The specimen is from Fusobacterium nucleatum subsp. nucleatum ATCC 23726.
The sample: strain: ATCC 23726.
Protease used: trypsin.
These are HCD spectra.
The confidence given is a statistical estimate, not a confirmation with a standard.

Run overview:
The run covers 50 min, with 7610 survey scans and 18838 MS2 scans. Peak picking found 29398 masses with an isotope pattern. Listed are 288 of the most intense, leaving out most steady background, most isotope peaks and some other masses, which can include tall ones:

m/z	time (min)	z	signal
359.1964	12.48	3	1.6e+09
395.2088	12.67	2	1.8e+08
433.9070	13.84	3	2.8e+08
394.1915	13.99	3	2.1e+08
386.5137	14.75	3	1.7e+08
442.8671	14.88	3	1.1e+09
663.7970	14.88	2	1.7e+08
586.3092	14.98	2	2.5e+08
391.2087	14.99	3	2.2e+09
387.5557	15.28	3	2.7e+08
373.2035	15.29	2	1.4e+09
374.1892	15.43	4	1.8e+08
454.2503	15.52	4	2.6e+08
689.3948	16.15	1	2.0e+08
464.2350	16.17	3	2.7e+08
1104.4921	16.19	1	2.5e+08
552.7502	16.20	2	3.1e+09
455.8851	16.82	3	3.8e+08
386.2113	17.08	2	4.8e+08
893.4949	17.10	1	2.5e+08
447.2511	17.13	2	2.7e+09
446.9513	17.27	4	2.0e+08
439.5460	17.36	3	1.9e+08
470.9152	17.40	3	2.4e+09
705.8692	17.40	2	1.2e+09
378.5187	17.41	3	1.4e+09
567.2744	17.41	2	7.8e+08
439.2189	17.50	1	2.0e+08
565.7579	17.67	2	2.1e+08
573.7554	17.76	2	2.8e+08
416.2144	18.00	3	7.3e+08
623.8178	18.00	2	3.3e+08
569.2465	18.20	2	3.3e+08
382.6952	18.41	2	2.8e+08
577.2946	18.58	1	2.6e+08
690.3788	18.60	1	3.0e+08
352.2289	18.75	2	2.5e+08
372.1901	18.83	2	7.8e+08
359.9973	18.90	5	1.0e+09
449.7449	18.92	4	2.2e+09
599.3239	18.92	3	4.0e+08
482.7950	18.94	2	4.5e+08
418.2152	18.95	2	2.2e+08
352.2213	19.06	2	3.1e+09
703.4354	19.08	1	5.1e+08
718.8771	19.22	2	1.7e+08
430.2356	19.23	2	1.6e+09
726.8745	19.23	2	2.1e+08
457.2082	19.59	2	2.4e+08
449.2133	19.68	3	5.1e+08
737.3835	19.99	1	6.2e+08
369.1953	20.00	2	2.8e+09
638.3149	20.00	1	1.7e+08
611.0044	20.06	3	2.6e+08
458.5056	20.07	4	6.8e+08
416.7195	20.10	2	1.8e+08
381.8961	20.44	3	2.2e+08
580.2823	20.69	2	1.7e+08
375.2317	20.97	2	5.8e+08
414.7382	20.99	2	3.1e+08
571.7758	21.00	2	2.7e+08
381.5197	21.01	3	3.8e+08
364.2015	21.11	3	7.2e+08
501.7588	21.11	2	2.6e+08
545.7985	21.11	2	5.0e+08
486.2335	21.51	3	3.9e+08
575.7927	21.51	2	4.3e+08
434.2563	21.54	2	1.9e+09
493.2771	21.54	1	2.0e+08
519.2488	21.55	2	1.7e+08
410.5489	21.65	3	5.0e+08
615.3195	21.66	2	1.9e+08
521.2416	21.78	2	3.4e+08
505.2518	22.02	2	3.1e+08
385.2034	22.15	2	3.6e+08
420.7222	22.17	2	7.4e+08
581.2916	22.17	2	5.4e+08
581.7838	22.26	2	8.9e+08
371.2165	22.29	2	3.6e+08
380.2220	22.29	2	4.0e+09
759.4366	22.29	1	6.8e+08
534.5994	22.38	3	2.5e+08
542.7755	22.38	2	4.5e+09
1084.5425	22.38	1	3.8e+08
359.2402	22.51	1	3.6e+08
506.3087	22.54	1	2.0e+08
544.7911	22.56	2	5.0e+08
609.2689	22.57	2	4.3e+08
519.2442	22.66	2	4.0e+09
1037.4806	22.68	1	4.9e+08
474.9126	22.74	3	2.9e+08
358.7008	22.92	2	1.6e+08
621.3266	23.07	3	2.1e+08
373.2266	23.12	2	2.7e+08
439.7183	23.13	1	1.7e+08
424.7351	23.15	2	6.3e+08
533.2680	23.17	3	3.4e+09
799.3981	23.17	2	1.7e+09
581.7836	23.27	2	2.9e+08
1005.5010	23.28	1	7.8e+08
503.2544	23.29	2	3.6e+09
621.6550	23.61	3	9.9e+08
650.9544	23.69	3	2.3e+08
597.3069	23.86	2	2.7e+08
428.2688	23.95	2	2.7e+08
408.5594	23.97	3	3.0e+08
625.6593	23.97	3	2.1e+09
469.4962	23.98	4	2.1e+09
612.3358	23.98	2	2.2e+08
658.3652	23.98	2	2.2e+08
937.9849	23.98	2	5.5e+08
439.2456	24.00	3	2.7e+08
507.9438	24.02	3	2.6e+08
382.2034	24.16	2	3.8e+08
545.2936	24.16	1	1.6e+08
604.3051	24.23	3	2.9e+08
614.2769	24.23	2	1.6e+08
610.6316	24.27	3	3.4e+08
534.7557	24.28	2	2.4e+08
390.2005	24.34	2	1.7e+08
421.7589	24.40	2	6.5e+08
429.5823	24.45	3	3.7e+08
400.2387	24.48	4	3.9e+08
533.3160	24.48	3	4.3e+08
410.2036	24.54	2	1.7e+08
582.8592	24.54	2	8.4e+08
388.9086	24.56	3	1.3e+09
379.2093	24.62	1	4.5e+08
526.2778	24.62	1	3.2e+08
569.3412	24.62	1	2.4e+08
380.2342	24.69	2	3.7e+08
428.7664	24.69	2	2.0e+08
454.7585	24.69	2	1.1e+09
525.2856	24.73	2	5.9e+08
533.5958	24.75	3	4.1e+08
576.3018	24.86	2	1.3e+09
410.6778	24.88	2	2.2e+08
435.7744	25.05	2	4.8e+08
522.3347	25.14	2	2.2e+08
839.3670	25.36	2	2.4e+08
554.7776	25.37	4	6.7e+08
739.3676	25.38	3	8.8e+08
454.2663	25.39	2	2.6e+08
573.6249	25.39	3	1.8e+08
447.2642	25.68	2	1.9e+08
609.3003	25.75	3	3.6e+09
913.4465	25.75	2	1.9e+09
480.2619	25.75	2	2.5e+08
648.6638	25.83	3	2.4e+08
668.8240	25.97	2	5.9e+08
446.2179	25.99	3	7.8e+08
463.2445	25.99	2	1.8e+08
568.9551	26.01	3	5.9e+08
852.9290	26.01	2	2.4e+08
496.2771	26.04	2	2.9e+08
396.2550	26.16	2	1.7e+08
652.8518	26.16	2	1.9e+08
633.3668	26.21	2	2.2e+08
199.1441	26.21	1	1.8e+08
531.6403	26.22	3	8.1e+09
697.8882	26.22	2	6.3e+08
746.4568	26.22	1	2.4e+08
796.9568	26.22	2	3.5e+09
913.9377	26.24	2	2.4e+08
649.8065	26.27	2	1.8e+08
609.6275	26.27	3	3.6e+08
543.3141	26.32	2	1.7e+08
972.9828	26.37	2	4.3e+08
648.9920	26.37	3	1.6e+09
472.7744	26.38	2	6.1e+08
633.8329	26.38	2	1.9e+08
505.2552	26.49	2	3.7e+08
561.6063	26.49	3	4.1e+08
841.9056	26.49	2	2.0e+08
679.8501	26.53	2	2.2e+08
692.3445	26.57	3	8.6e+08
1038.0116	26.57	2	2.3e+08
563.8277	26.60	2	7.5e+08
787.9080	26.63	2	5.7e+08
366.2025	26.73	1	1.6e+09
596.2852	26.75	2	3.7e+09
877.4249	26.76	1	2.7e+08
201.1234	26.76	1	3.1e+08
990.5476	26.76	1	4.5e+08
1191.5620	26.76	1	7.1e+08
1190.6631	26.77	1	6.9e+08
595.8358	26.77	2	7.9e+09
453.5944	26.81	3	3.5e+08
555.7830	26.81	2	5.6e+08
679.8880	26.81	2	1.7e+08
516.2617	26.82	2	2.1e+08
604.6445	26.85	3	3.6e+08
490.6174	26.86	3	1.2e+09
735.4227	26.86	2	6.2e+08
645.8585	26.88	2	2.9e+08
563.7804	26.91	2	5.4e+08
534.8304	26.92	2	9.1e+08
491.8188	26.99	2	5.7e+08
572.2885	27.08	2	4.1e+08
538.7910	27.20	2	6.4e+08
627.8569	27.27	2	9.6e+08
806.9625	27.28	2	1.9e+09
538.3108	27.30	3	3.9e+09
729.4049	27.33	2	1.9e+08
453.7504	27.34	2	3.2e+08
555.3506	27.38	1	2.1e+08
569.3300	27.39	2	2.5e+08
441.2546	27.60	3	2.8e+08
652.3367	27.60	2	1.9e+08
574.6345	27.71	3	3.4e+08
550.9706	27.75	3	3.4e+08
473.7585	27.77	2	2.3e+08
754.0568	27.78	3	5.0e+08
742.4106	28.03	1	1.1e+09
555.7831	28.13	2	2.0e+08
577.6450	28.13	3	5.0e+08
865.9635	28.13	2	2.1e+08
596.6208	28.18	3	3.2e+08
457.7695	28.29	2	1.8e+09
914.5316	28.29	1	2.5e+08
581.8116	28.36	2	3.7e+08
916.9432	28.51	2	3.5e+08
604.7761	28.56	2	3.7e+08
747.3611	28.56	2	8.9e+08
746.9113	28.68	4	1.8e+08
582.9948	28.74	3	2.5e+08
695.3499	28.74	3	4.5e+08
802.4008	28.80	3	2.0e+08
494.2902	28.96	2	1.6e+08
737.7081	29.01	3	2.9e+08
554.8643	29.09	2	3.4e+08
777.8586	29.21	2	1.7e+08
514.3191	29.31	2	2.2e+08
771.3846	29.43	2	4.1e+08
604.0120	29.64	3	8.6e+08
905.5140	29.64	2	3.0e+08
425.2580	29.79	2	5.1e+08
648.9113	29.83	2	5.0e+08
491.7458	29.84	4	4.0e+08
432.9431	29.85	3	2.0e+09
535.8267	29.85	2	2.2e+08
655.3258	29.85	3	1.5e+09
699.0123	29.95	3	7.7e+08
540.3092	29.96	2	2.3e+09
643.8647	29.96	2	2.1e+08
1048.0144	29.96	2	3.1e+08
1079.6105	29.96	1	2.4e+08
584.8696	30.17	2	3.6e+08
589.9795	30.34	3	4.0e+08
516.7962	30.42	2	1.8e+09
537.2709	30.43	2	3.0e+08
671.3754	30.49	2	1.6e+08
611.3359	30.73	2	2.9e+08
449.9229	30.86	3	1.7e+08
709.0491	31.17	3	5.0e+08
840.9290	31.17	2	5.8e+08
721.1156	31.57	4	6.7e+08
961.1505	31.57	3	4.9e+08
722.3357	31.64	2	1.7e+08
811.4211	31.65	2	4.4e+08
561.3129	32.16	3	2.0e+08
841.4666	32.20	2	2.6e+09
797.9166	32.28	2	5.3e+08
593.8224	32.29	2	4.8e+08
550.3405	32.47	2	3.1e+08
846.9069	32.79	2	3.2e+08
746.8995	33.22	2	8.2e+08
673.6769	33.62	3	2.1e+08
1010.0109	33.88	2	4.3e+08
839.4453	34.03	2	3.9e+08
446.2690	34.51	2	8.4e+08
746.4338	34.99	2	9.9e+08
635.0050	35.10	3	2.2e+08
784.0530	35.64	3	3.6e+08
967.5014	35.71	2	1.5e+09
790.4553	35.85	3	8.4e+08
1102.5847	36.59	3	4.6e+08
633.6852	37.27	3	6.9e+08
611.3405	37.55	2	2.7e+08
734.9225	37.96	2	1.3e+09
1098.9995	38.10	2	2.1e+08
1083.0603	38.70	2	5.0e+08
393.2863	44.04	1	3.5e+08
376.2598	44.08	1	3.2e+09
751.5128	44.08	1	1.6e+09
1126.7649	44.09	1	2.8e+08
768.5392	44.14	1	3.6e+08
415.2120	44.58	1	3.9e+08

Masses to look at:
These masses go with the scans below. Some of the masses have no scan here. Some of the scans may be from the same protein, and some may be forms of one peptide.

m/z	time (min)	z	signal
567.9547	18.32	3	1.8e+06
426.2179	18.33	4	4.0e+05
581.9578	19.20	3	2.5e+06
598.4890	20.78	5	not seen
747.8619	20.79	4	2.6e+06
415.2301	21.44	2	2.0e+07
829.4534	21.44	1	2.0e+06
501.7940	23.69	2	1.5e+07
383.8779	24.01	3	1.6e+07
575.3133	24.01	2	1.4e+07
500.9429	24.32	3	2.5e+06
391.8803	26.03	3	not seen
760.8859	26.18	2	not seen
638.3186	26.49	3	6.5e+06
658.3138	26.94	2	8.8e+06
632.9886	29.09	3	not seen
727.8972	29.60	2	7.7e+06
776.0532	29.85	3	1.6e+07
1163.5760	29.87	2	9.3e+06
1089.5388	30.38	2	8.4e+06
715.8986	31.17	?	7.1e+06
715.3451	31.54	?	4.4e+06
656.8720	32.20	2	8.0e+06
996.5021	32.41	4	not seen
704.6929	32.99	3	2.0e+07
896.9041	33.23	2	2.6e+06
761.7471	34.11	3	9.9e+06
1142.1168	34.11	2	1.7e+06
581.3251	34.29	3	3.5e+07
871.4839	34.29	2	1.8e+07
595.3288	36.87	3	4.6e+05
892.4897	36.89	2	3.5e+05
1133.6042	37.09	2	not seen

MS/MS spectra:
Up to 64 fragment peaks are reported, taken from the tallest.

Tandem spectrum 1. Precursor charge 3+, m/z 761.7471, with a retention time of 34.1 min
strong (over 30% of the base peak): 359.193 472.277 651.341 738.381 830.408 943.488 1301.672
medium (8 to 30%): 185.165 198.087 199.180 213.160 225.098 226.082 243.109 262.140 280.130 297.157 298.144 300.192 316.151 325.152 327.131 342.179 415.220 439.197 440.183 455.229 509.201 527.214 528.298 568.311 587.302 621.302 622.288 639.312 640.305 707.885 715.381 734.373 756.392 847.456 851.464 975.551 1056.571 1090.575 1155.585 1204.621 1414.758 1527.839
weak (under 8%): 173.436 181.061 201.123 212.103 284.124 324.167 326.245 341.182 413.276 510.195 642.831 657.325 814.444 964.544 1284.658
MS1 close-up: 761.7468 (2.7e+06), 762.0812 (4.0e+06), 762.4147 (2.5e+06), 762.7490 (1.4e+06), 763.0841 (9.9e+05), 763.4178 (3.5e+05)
Sequence: QNVDSLVIIPNDKLFDLPDK (firm, 99%)
Peak identities:
mz,ion
185.165,LV-CO internal
201.123,SL internal
212.103,PN internal
213.160,LV internal
225.098,b2-H2O
226.082,b2-NH3
243.109,b2
262.140,y2
300.192,SLV internal
316.151,DSL internal
324.167,b3-H2O
325.152,b3-NH3
326.245,LVI internal
327.131,PND internal
341.182,y3-H2O
342.179,b3
359.193,y3
413.276,SLVI internal
415.220,VDSL internal
439.197,b4-H2O
455.229,PNDK internal
472.277,y4
527.214,b5-NH3
568.311,PNDKL internal
587.302,y5
639.312,b6-H2O
642.831,y11-NH3++
651.341,y11++
657.325,b6
707.885,y12++
715.381,PNDKLF internal
734.373,y6
738.381,b7-H2O
756.392,b7
847.456,y7
851.464,b8-H2O
964.544,b9-H2O
975.551,y8
1090.575,y9
1204.621,y10
1284.658,y11-NH3
1301.672,y11
1414.758,y12
1527.839,y13

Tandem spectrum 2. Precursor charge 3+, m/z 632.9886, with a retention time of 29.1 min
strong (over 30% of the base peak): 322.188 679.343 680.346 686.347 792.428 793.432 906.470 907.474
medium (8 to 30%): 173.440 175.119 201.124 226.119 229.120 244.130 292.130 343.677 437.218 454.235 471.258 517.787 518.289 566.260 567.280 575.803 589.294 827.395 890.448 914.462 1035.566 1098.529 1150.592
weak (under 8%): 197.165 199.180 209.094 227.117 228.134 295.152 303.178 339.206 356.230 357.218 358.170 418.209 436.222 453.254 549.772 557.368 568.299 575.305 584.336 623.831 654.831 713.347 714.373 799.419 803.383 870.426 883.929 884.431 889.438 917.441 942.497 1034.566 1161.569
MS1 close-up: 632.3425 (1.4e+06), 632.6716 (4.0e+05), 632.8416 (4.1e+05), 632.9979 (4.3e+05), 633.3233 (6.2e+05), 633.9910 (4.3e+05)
Sequence: KKEPEEEIDIPPWMR (good, 90%)
Peak identities:
mz,ion
175.119,y1
295.152,y4++
343.677,y5++
549.772,b9++
589.294,y4
654.831,b11++
686.347,y5
799.419,y6
870.426,b7
914.462,y7
1098.529,b9
Apparently also in the isolation window: IDKNILEDFR, charge 2, m/z 631.84; its peaks: b2 229.120, y2 322.188, b3 357.218, y3 437.218, b4 471.258, y4 566.260, y5 679.343, y6 792.428, y7 906.470, y8 1034.566

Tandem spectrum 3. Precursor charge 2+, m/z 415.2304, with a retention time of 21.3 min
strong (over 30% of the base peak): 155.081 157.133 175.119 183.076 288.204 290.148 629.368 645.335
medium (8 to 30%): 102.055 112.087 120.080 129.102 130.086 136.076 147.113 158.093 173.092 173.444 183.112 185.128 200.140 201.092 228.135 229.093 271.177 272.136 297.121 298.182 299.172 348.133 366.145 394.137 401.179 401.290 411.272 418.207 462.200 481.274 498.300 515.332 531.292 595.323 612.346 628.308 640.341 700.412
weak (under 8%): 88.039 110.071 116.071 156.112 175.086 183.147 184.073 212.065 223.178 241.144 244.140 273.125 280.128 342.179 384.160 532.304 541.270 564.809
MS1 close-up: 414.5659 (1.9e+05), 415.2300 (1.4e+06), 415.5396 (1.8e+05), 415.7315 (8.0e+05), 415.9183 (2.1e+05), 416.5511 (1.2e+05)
Sequence: EANNILR (firm, 99%)
Peak identities:
mz,ion
102.055,a1
112.087,imm(R-NH3)
158.093,y1-NH3
173.092,a2
175.119,y1
183.076,b2-H2O
271.177,y2-NH3
288.204,y2
297.121,b3-H2O
342.179,NNI internal
401.290,y3
498.300,y4-NH3
515.332,y4
612.346,y5-NH3
629.368,y5
700.412,y6

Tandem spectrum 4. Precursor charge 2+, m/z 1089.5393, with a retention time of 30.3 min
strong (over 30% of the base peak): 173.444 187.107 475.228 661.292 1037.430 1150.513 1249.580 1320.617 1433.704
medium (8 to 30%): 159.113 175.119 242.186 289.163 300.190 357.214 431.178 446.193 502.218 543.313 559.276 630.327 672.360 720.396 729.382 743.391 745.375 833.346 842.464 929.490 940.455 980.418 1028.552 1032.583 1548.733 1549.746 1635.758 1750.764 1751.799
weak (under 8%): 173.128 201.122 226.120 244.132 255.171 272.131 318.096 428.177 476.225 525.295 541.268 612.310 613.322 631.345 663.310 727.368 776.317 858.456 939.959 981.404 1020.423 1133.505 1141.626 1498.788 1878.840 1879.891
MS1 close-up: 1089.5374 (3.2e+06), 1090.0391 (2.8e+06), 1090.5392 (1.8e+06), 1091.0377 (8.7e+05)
Sequence: SVLKDSDIAVLGFGDGEGENR (firm, 99%)
Peak identities:
mz,ion
159.113,a2
175.119,y1
187.107,b2
242.186,LK internal
272.131,y2-NH3
289.163,y2
300.190,b3
318.096,DSD internal
357.214,LKD internal
431.178,DSDI internal
475.228,y4
525.295,b5-H2O
543.313,b5
613.322,b6-NH3
661.292,y6
727.368,b7-H2O
745.375,b7
776.317,y7
833.346,y8
858.456,b8
929.490,b9
939.959,y18++
940.455,y18++ 13C
980.418,y9
1028.552,b10
1037.430,y10
1133.505,y11-NH3
1141.626,b11
1150.513,y11
1249.580,y12
1320.617,y13
1433.704,y14
1548.733,y15
1549.746,y15 13C
1635.758,y16
1750.764,y17

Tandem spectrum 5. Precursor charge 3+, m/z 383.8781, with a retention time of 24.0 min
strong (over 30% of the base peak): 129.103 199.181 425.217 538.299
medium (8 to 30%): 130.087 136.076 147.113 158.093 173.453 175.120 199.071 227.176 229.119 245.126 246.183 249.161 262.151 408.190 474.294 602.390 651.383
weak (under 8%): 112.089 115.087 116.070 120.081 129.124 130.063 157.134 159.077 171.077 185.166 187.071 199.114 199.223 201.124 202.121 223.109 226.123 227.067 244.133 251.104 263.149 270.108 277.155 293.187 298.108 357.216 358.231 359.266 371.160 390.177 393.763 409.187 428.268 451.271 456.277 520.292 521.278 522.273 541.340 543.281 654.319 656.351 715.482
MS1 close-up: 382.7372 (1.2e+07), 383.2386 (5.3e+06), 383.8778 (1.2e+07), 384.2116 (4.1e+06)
Sequence: M(ox)TDAIKDLVK (firm, 99%)
Peak identities:
mz,ion
129.103,y1-H2O
130.087,y1-NH3
147.113,y1
246.183,y2
293.187,y5-NH3++
359.266,y3
371.160,b4-CH4SO
393.763,y7++
451.271,y8++
456.277,y4-H2O
474.294,y4
602.390,y5
715.482,y6

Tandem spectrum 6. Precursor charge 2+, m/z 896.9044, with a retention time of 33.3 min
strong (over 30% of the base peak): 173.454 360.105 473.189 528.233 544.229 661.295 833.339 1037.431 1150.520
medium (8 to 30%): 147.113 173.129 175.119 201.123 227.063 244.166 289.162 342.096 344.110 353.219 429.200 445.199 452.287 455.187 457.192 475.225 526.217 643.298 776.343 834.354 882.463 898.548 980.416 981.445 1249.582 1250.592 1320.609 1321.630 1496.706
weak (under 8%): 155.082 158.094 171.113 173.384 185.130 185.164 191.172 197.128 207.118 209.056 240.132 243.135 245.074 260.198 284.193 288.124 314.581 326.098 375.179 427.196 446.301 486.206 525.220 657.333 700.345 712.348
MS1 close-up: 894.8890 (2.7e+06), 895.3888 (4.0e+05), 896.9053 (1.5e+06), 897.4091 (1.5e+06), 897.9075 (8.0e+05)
Relative to scan 4, this peptide measures about 385.27 Da lighter. Recurring here: scan 4's y4, y6, y8, y9, y10, y11, y12 and y13. Moved by the same mass: scan 4's b7 to 360.105 (b3 here), b8 to 473.189 (b4 here), b9 to 544.229 (b5 here), b10 to 643.298 (b6 here).
Sequence: (ac)-DSDIAVLGFGDGEGENR (good, 85%)
Peak identities:
mz,ion
158.094,y1-NH3
171.113,AV internal
175.119,y1
185.130,IA internal
227.063,b2-H2O
245.074,b2
289.162,y2
342.096,b3-H2O
360.105,b3
473.189,b4
475.225,y4
526.217,b5-H2O
544.229,b5
643.298,b6
661.295,y6
833.339,y8
980.416,y9
1037.431,y10
1150.520,y11
1249.582,y12
1250.592,y12 13C
1320.609,y13

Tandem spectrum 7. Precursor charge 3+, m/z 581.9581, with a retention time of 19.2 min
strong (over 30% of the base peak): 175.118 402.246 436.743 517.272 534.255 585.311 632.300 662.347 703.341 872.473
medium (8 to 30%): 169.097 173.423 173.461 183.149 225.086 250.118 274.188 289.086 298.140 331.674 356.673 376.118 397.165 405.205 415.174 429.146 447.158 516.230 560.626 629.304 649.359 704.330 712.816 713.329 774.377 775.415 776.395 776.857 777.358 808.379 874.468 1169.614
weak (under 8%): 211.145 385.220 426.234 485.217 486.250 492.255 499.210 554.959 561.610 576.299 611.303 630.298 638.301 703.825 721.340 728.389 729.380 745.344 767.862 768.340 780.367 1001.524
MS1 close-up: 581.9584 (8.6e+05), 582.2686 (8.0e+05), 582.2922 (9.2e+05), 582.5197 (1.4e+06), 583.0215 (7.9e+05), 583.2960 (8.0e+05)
Sequence: (+26)-M(ox)DSAKPAEPLKETER (good, 85%)
Peak identities:
mz,ion
169.097,PA internal
175.118,y1
183.149,PL-CO internal
211.145,PL internal
225.086,b2-CH4SO
289.086,b2
298.140,PAE internal
331.674,y5++
376.118,b3
405.205,y3
426.234,KPAE internal
429.146,b4-H2O
436.743,y7++
447.158,b4
485.217,b9++
492.255,y8-H2O++
534.255,y4
560.626,precursor-CH4SO+++
576.299,y10-H2O++
585.311,y10++
649.359,y11++
662.347,y5
728.389,y13++
776.857,b14-NH3++
777.358,b14-NH3++ 13C
808.379,b8-CH4SO
872.473,y7
1001.524,y8
1169.614,y10

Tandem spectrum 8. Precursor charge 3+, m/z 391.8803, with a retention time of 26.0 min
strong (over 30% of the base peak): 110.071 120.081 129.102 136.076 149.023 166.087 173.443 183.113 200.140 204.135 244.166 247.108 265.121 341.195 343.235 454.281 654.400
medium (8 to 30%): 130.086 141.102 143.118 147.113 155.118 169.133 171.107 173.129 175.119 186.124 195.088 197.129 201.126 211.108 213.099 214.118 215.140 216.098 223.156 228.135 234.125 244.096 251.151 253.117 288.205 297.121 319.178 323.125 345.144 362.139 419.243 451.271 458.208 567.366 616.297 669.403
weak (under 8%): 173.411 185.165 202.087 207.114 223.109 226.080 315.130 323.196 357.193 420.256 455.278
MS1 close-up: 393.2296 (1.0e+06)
Sequence: NIEYSLLHGK (firm, 99%)
Peak identities:
mz,ion
110.071,imm(H)
129.102,y1-H2O
130.086,y1-NH3
136.076,imm(Y)
147.113,y1
186.124,y2-H2O
200.140,a2
204.135,y2
211.108,b2-NH3
228.135,b2
341.195,y3
451.271,SLLH internal
454.281,y4
567.366,y5
654.400,y6

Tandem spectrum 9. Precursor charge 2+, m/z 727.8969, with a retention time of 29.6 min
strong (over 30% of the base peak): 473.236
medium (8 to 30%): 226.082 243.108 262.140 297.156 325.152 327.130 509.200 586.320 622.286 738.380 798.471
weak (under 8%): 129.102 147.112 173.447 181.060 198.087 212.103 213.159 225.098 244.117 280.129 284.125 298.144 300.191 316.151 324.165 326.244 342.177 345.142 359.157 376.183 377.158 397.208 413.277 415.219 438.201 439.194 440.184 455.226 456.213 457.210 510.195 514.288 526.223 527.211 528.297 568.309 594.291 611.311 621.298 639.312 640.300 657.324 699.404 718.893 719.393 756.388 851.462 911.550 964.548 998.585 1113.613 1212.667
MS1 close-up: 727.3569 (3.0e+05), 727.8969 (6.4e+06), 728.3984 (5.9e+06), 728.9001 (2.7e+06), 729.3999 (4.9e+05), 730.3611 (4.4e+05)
Against scan 1, this peptide measures about 828.44 Da lighter. Shared peaks include that scan's b2, b3, b6, b7 and y2. Shifted by that mass: scan 1's y8 to 147.112 (y1 here), y10 to 376.183 (y3 here), y11 to 473.236 (y4 here), y12 to 586.320 (y5 here), y13 to 699.404 (y6 here).
Sequence: QNVDSLVIIPNDK (firm, 99%)
Peak identities:
mz,ion
129.102,y1-H2O
147.112,y1
212.103,PN internal
213.159,LV internal
225.098,b2-H2O
226.082,b2-NH3
243.108,b2
262.140,y2
300.191,SLV internal
316.151,DSL internal
324.165,b3-H2O
325.152,b3-NH3
326.244,LVI internal
327.130,PND internal
342.177,b3
359.157,y3-NH3
376.183,y3
413.277,SLVI internal
415.219,VDSL internal
439.194,b4-H2O
455.226,y4-H2O
456.213,y4-NH3
473.236,y4
526.223,b5-H2O
527.211,b5-NH3
568.309,y5-H2O
586.320,y5
639.312,b6-H2O
657.324,b6
699.404,y6
718.893,precursor-H2O++
719.393,precursor-H2O++ 13C
738.380,b7-H2O
756.388,b7
798.471,y7
851.462,b8-H2O
911.550,y8
964.548,b9-H2O
998.585,y9
1113.613,y10

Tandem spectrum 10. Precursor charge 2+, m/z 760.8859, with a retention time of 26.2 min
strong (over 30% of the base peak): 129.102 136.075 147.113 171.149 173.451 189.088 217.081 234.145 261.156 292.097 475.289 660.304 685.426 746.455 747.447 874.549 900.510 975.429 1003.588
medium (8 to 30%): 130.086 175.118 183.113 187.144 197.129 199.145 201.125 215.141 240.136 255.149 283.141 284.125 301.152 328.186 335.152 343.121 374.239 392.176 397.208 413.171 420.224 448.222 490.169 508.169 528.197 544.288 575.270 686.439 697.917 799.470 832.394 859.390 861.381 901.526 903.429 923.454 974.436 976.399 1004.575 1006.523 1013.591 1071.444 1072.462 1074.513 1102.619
Sequence: SESGM(ox)ITNPITLNK (firm, 99%)
Peak identities:
mz,ion
129.102,y1-H2O
130.086,y1-NH3
147.113,y1
189.088,a2
217.081,b2
261.156,y2
292.097,SGM(ox) internal
343.121,b4-H2O
374.239,y3
475.289,y4
490.169,b5-H2O
508.169,b5
685.426,y6
799.470,y7
900.510,y8
1013.591,y9
Apparently also in the isolation window: KGDFPNAEDFYSK, charge 2, m/z 759.35; its peaks: y2 234.145, b3 301.152, y3 397.208, b4 448.222, b8 859.390

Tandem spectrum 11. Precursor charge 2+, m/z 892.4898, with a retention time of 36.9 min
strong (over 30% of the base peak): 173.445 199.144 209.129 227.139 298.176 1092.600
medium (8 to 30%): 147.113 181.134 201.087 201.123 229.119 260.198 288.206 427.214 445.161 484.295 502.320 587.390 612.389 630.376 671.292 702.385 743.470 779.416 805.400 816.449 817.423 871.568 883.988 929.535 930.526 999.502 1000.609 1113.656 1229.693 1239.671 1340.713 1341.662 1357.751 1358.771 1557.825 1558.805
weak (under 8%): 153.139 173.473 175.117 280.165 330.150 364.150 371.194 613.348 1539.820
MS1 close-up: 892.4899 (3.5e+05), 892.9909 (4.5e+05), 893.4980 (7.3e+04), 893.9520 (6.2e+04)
Sequence: (ac)-LAAEEDIEKIQELLK (good, 85%)
Peak identities:
mz,ion
147.113,y1
199.144,a2
201.087,AE internal
201.123,DI-CO internal
209.129,b2-H2O
227.139,b2
229.119,DI internal
260.198,y2
280.165,b3-H2O
298.176,b3
371.194,IQE internal
427.214,b4
502.320,y4
613.348,y5-NH3
630.376,y5
671.292,b6
743.470,y6
779.416,y13++
871.568,y7
883.988,precursor-NH3++
1000.609,y8
1340.713,y11-NH3
1357.751,y11
1539.820,y13-H2O
1557.825,y13

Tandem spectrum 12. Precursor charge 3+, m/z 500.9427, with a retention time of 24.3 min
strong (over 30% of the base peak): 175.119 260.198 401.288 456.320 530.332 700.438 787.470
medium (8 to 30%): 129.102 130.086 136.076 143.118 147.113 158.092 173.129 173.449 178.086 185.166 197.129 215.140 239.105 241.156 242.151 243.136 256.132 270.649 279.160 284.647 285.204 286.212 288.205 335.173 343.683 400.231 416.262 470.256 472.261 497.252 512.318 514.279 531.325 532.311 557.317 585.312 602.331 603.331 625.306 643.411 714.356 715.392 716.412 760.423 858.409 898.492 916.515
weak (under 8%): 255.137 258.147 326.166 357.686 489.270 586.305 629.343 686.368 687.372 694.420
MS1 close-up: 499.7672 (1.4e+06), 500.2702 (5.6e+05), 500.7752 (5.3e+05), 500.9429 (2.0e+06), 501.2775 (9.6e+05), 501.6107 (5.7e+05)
Sequence: RKN(deam)NAESGIELLR (speculative, 35%); RKNN(deam)AESGIELLR (speculative, 5%)
Localization is not certain.
Peak identities under the best match:
mz,ion
158.092,y1-NH3
175.119,y1
215.140,IE-CO internal
243.136,IE internal
258.147,SGI internal
284.647,b5-NH3++
285.204,b2
288.205,y2
357.686,b6++
400.231,b3
401.288,y3
497.252,b4-NH3
512.318,y4-H2O
514.279,b4
530.332,y4
557.317,a5
585.312,b5
643.411,y5
700.438,y6
714.356,b6
787.470,y7
858.409,b8
916.515,y8

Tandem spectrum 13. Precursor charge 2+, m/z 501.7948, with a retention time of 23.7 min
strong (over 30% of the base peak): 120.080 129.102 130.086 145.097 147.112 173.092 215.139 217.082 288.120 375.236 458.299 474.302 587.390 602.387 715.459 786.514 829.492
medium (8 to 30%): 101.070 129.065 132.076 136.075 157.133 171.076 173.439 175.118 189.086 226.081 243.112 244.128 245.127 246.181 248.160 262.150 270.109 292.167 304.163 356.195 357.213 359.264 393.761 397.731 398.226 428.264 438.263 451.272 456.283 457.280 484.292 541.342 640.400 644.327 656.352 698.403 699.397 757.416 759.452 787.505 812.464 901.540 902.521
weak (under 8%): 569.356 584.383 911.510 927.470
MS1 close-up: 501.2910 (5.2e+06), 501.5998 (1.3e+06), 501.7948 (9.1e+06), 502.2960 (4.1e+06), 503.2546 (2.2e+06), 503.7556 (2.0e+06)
Compared with scan 5, the neutral mass is about 147.04 Da lighter. The peaks in common include that scan's y1, y2, y3, y5, y7++ and y8++.
Sequence: TDAIKDLVK (firm, 99%)
Peak identities:
mz,ion
129.102,y1-H2O
130.086,y1-NH3
147.112,y1
189.086,a2
217.082,b2
246.181,y2
270.109,b3-H2O
288.120,b3
357.213,IKD internal
359.264,y3
393.761,y7++
451.272,y8++
456.283,y4-H2O
584.383,y5-H2O
602.387,y5
644.327,b6
715.459,y6
757.416,b7
786.514,y7
901.540,y8

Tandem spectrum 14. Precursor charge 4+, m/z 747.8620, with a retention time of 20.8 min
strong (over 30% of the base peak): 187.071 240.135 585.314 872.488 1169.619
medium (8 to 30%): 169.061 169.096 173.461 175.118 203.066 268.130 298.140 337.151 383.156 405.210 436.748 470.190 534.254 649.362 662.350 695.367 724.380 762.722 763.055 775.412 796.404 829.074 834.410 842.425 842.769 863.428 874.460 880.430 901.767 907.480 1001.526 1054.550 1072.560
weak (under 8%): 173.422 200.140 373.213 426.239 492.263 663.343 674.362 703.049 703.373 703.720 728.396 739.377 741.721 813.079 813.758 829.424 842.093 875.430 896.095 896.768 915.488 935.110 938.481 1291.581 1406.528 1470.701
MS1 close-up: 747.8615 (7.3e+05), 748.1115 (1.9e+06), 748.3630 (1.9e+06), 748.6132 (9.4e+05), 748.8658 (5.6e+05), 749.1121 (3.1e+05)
Against scan 7, this peptide measures about 1244.57 Da heavier. Shared peaks include that scan's y5, y7, y7++, y8, y10, y10++, y11++ and y13++.
Sequence: EGVDSNTDSPIRM(ox)DSAKPAEPLKETER (firm, 99%)
Peak identities:
mz,ion
169.061,b2-H2O
169.096,PA internal
175.118,y1
187.071,b2
200.140,AK internal
203.066,DS internal
268.130,b3-H2O
298.140,PAE internal
383.156,b4-H2O
405.210,y3
426.239,KPAE internal
436.748,y7++
470.190,b5-H2O
492.263,y8-H2O++
534.254,y4
585.314,y10++
649.362,y11++
662.350,y5
695.367,y18+++
724.380,y19+++
728.396,y13++
762.722,y20+++
763.055,y20+++ 13C
796.404,y21+++
834.410,y22+++
863.428,y23+++
872.488,y7
901.767,y24+++
1001.526,y8
1054.550,y9-H2O
1072.560,y9
1169.619,y10

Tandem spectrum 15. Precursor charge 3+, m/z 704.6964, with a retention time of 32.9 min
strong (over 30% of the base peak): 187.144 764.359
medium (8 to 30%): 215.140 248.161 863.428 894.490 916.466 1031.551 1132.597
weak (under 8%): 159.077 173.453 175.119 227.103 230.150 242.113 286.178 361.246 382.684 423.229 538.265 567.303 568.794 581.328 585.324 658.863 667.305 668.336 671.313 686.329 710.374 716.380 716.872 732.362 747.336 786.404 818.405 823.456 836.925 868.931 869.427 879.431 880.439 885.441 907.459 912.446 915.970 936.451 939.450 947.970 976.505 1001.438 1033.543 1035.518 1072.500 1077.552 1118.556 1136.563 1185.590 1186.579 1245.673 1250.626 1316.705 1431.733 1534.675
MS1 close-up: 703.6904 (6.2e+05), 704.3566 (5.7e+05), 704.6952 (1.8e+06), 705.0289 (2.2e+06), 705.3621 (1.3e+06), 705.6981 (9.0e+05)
Sequence: KIEDVM(ox)FGVTIVPEFTDR (firm, 99%)
Peak identities:
mz,ion
175.119,y1
382.684,y6++
538.265,y4
568.794,b10++
585.324,b5
667.305,y5
732.362,b6
747.336,y6-NH3
764.359,y6
863.428,y7
879.431,b7
936.451,b8
976.505,y8
1035.518,b9
1077.552,y9
1118.556,b10-H2O
1136.563,b10
Apparently also in the isolation window: TIASTGM(ox)DALTHAIEGYITK, charge 3, m/z 703.69; its peaks: b2 215.140, y2 248.161, b3 286.178, y3 361.246, y5 581.328, y6 710.374, y7 823.456, y8 894.490, y9 1031.551, y10 1132.597

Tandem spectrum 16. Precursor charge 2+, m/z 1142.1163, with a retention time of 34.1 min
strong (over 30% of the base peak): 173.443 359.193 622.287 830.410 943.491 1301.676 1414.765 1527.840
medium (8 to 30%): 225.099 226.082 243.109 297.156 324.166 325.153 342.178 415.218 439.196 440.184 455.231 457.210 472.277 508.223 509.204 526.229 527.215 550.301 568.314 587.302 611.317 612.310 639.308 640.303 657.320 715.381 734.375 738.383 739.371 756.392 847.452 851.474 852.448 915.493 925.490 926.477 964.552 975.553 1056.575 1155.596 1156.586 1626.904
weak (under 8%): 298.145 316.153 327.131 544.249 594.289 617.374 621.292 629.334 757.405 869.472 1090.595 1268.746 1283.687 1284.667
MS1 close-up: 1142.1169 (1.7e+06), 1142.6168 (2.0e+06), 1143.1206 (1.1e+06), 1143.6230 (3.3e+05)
Same neutral mass as scan 1, at another charge and at about the same time. Recurring here: that scan's y5, y6, y7, y8, y9, y11, y12 and y13.
Sequence: QNVDSLVIIPNDKLFDLPDK (firm, 99%)
Peak identities:
mz,ion
225.099,b2-H2O
226.082,b2-NH3
243.109,b2
316.153,DSL internal
324.166,b3-H2O
325.153,b3-NH3
327.131,PND internal
342.178,b3
359.193,y3
415.218,VDSL internal
439.196,b4-H2O
440.184,b4-NH3
457.210,b4
472.277,y4
526.229,b5-H2O
527.215,b5-NH3
587.302,y5
639.308,b6-H2O
640.303,b6-NH3
657.320,b6
715.381,PNDKLF internal
734.375,y6
738.383,b7-H2O
739.371,b7-NH3
756.392,b7
847.452,y7
851.474,b8-H2O
852.448,b8-NH3
869.472,b8
964.552,b9-H2O
975.553,y8
1090.595,y9
1284.667,y11-NH3
1301.676,y11
1414.765,y12
1527.840,y13
1626.904,y14

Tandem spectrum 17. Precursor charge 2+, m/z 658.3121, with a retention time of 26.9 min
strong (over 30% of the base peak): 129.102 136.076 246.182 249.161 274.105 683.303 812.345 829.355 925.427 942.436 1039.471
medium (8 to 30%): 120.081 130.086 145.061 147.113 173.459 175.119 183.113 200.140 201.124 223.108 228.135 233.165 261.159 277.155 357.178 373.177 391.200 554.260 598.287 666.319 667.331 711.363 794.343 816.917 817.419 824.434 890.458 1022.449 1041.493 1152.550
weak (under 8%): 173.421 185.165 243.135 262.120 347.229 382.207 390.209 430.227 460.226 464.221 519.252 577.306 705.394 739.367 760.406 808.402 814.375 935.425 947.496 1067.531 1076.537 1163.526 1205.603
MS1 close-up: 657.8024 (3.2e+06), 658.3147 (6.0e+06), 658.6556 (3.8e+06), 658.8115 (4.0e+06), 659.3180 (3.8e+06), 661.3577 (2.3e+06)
Sequence: YLNLEESYER (firm, 99%)
Peak identities:
mz,ion
136.076,imm(Y)
175.119,y1
200.140,LN-CO internal
228.135,LN internal
243.135,LE internal
249.161,a2
277.155,b2
357.178,NLE internal
391.200,b3
554.260,y4
683.303,y5
812.345,y6
925.427,y7
1022.449,y8-NH3
1039.471,y8
1152.550,y9

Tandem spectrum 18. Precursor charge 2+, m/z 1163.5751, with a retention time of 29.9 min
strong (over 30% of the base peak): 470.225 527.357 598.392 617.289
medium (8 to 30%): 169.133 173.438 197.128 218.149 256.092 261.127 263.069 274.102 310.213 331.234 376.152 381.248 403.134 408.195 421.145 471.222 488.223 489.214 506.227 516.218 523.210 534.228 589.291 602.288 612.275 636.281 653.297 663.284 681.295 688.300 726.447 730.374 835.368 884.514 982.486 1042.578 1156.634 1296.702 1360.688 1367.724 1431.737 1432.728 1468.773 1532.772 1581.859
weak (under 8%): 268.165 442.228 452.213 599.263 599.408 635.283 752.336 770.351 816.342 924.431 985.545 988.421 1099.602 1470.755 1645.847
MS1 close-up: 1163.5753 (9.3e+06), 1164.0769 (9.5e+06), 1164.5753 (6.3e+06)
Sequence: GTDM(ox)LFITAGM(ox)GGGTGTGAAPVIAK (firm, 99%)
Peak identities:
mz,ion
169.133,PV-CO internal
197.128,PV internal
218.149,y2
256.092,b3-H2O
261.127,M(ox)L internal
263.069,DM(ox) internal
268.165,APV internal
274.102,b3
310.213,PVI internal
331.234,y3
376.152,DM(ox)L internal
381.248,APVI internal
403.134,b4-H2O
408.195,M(ox)LF internal
421.145,b4
470.225,b5-CH4SO
506.227,a5
516.218,b5-H2O
527.357,y5
534.228,b5
598.392,y6
617.289,b6-CH4SO
653.297,a6
663.284,b6-H2O
681.295,b6
726.447,y8
730.374,b7-CH4SO
884.514,y10
1042.578,y12
1099.602,y13
1156.634,y14
1360.688,y16
1367.724,y17-CH4SO
1431.737,y17
1432.728,y17 13C
1468.773,y18-CH4SO
1532.772,y18
1581.859,y19-CH4SO
1645.847,y19

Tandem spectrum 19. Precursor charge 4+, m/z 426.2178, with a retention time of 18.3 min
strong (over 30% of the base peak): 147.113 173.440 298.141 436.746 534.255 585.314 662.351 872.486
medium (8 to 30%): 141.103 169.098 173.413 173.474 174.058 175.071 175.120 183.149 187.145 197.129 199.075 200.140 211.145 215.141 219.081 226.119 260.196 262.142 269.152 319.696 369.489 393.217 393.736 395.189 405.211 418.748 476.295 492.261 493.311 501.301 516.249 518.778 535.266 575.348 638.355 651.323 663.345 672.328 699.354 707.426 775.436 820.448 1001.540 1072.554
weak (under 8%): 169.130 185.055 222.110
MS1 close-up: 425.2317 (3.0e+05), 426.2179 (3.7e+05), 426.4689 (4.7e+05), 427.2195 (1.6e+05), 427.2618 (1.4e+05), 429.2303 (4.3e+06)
Against scan 7, this peptide measures about 42.01 Da lighter. Shared peaks include scan 7's y1, y3, y4, y5, y7, y7++, y8 and y10++.
Sequence: MDSAKPAEPLKETER (firm, 99%)
Peak identities:
mz,ion
175.120,y1
219.081,a2
298.141,PAE internal
405.211,y3
436.746,y7++
492.261,y8-H2O++
516.249,y4-H2O
534.255,y4
585.314,y10++
662.351,y5
775.436,y6
872.486,y7
1001.540,y8

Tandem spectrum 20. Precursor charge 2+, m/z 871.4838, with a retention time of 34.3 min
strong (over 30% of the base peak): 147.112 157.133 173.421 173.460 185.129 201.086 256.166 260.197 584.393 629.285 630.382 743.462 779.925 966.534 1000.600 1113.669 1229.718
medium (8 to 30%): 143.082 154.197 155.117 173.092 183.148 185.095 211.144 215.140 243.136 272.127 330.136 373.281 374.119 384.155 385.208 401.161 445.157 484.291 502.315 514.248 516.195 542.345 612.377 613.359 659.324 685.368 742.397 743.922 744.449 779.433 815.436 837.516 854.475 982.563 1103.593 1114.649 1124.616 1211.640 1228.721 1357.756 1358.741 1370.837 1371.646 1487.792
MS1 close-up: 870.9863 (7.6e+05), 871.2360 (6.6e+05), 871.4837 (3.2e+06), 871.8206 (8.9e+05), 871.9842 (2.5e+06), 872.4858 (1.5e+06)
Relative to scan 11, the neutral mass is about 42.01 Da lighter. Shared peaks include scan 11's y1, y2, y4, y5, y6, y8, y11 and y13++. Shifted by that mass: that scan's b2 to 185.129, b3 to 256.166, b4 to 385.208, b6 to 629.285.
Sequence: LAAEEDIEKIQELLK (firm, 99%)
Peak identities:
mz,ion
143.082,AA internal
147.112,y1
157.133,a2
173.092,AE-CO internal
185.129,b2
201.086,AE internal
215.140,IE-CO internal
243.136,IE internal
256.166,b3
260.197,y2
373.281,y3
374.119,EED internal
385.208,b4
445.157,AEED internal
502.315,y4
514.248,b5
612.377,y5-H2O
613.359,y5-NH3
629.285,b6
630.382,y5
743.462,y6
779.433,y13++
1000.600,y8
1113.669,y9
1228.721,y10
1229.718,y10 13C
1357.756,y11

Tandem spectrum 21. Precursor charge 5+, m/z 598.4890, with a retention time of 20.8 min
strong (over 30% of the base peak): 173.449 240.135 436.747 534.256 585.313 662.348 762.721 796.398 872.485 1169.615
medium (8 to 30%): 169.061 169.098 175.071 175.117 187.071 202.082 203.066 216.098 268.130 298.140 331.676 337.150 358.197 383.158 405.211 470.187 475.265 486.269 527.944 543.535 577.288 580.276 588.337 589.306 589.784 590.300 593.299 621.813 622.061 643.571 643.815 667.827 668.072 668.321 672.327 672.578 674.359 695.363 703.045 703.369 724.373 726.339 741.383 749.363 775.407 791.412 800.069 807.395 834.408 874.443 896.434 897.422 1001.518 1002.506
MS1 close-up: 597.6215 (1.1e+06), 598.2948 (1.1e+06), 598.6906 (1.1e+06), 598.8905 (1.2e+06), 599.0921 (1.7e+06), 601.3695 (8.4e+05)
The same neutral mass as scan 14, at another charge and at about the same time. Recurring here: that scan's y8, y10, y10++, y18+++, y19+++, y20+++, y21+++ and y22+++.
Sequence: EGVDSNTDSPIRM(ox)DSAKPAEPLKETER (firm, 99%)
Peak identities:
mz,ion
169.061,b2-H2O
169.098,PA internal
175.071,DS-CO internal
175.117,y1
187.071,b2
202.082,SN internal
203.066,DS internal
216.098,NT internal
268.130,b3-H2O
298.140,PAE internal
331.676,y5++
358.197,y9+++
383.158,b4-H2O
405.211,y3
436.747,y7++
470.187,b5-H2O
534.256,y4
585.313,y10++
662.348,y5
695.363,y18+++
724.373,y19+++
762.721,y20+++
796.398,y21+++
834.408,y22+++
872.485,y7
1001.518,y8
1169.615,y10

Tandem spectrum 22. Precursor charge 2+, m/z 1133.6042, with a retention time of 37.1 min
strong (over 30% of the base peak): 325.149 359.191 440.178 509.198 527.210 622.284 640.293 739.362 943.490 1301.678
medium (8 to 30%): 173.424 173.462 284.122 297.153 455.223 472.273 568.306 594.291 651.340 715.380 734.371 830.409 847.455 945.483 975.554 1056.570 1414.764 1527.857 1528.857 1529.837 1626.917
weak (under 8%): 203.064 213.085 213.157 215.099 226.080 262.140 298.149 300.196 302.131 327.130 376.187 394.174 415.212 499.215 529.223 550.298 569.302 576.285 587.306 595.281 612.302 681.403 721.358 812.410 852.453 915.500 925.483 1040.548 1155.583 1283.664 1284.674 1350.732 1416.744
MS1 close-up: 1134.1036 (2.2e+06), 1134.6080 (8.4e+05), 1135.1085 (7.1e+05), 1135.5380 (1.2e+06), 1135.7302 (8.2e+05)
Compared with scan 16, this peptide measures about 17.02 Da lighter. Shared peaks include scan 16's y5, y6, y7, y8, y11, y12, y13 and y14. Shifted by that mass: scan 16's b2 to 226.080, b3 to 325.149, b4 to 440.178, b6 to 640.293, b7 to 739.362.
Sequence: (pyro)-QNVDSLVIIPNDKLFDLPDK (firm, 99%)
Peak identities:
mz,ion
203.064,DS internal
213.085,PD internal
226.080,b2
262.140,y2
297.153,a3
325.149,b3
327.130,PND internal
359.191,y3
376.187,LFD internal
440.178,b4
455.223,PNDK internal
472.273,y4
499.215,a5
509.198,b5-H2O
527.210,b5
568.306,PNDKL internal
569.302,y5-H2O
587.306,y5
594.291,y10-NH3++
612.302,a6
622.284,b6-H2O
640.293,b6
651.340,y11++
715.380,PNDKLF internal
721.358,b7-H2O
734.371,y6
739.362,b7
847.455,y7
852.453,b8
975.554,y8
1283.664,y11-H2O
1284.674,y11-H2O 13C
1301.678,y11
1414.764,y12
1527.857,y13
1528.857,y13 13C
1626.917,y14

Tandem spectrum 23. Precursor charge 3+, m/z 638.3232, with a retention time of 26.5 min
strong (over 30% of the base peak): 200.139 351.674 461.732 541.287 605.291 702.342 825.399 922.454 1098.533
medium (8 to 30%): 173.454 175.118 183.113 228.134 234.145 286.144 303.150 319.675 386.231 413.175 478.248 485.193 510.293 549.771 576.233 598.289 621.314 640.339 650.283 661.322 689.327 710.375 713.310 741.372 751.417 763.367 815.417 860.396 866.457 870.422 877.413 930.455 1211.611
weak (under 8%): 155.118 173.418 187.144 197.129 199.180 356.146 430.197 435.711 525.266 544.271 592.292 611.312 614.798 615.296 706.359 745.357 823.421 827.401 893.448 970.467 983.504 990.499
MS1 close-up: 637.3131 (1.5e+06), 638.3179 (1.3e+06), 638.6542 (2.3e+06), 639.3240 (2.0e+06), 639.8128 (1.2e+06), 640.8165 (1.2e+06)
Against scan 2, this peptide measures about 16.00 Da heavier. Recurring here: scan 2's b7, b9, b9++ and y1. Shifted by that mass, divided by the ion's charge: scan 2's y4 to 605.291, y4++ to 303.150, y5 to 702.342, y5++ to 351.674, y6 to 815.417.
Sequence: KKEPEEEIDIPPWM(ox)R (firm, 99%)
Peak identities:
mz,ion
175.118,y1
303.150,y4++
319.675,y5-CH4SO++
351.674,y5++
356.146,EPE internal
435.711,b7++
541.287,y4-CH4SO
549.771,b9++
605.291,y4
702.342,y5
741.372,b6
815.417,y6
866.457,y7-CH4SO
870.422,b7
930.455,y7
983.504,b8
1098.533,b9
1211.611,b10

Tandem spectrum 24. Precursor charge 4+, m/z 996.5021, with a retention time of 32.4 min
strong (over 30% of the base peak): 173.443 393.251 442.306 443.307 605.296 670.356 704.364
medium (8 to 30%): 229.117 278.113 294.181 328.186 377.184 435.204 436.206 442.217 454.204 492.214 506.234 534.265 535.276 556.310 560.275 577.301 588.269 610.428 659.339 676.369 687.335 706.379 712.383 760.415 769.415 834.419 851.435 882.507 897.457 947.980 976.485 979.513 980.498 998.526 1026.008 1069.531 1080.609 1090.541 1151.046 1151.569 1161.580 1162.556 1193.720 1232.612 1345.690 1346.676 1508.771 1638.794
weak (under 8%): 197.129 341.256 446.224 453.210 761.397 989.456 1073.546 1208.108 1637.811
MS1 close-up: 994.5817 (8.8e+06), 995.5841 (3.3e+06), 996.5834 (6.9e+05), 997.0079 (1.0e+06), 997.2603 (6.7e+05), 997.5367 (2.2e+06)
Sequence: IKVIGVGGGGGNAINDM(ox)LYSGVTGVEYIAANTDKQDLEK (good, 90%)
Peak identities:
mz,ion
341.256,b3
610.428,b6
760.415,y6
897.457,y16++
947.980,y17++
976.485,y8
1026.008,y19++
1069.531,y20++
1080.609,b13
1090.541,y9
1151.046,y21++
1161.580,y10
1193.720,b14
1232.612,y11
1345.690,y12
1508.771,y13
1637.811,y14

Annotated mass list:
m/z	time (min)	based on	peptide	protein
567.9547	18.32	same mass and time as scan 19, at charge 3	MDSAKPAEPLKETER	ftsZ
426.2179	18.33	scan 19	MDSAKPAEPLKETER	ftsZ
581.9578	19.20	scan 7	(+26)-M(ox)DSAKPAEPLKETER	ftsZ
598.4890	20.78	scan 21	EGVDSNTDSPIRM(ox)DSAKPAEPLKETER	ftsZ
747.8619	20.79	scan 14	EGVDSNTDSPIRM(ox)DSAKPAEPLKETER	ftsZ
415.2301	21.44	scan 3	EANNILR	ftsZ
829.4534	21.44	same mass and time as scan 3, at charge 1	EANNILR	ftsZ
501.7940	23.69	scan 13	TDAIKDLVK	ftsZ
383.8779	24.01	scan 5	M(ox)TDAIKDLVK	ftsZ
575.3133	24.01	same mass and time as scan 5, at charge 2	M(ox)TDAIKDLVK	ftsZ
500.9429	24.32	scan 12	RKN(deam)NAESGIELLR (only a guess)	ftsZ, if the peptide is right
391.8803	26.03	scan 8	NIEYSLLHGK	Uncharacterized protein (D5RAP0)
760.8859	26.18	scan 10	SESGM(ox)ITNPITLNK	guaB
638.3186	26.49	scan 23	KKEPEEEIDIPPWM(ox)R	ftsZ
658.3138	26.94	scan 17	YLNLEESYER	Uncharacterized protein (D5RAP0)
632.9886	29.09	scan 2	KKEPEEEIDIPPWMR	ftsZ
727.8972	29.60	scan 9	QNVDSLVIIPNDK	ftsZ
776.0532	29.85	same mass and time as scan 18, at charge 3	GTDM(ox)LFITAGM(ox)GGGTGTGAAPVIAK	ftsZ
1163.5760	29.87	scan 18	GTDM(ox)LFITAGM(ox)GGGTGTGAAPVIAK	ftsZ
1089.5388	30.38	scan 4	SVLKDSDIAVLGFGDGEGENR	ftsZ
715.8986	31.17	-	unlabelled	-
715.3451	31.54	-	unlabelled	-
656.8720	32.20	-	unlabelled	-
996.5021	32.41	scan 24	IKVIGVGGGGGNAINDM(ox)LYSGVTGVEYIAANTDKQDLEK	ftsZ
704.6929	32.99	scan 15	KIEDVM(ox)FGVTIVPEFTDR	ftsZ
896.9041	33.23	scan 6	(ac)-DSDIAVLGFGDGEGENR	ftsZ
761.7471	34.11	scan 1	QNVDSLVIIPNDKLFDLPDK	ftsZ
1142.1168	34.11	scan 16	QNVDSLVIIPNDKLFDLPDK	ftsZ
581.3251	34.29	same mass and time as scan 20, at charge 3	LAAEEDIEKIQELLK	ftsZ
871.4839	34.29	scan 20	LAAEEDIEKIQELLK	ftsZ
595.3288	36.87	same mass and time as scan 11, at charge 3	(ac)-LAAEEDIEKIQELLK	ftsZ
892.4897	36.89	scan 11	(ac)-LAAEEDIEKIQELLK	ftsZ
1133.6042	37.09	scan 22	(pyro)-QNVDSLVIIPNDKLFDLPDK	ftsZ

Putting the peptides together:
- Scans 1, 2, 3, 4, 5, 6, 7, 9, 11, 13, 14, 15, 16, 18, 19, 20, 21, 22, 23 and 24: 14 peptides of Cell division protein FtsZ (ftsZ, D5RBA6). These scans cover residues 1-49, 77-116, 153-172, 182-188, 213-233, 286-303 and 315-356 of its 360 residues. Scan 12 may belong here too.
- Scans 8 and 17: 2 peptides of Uncharacterized protein (HMPREF0397_0275, D5RAP0). These scans cover residues 168-177 and 271-280 of its 414 residues.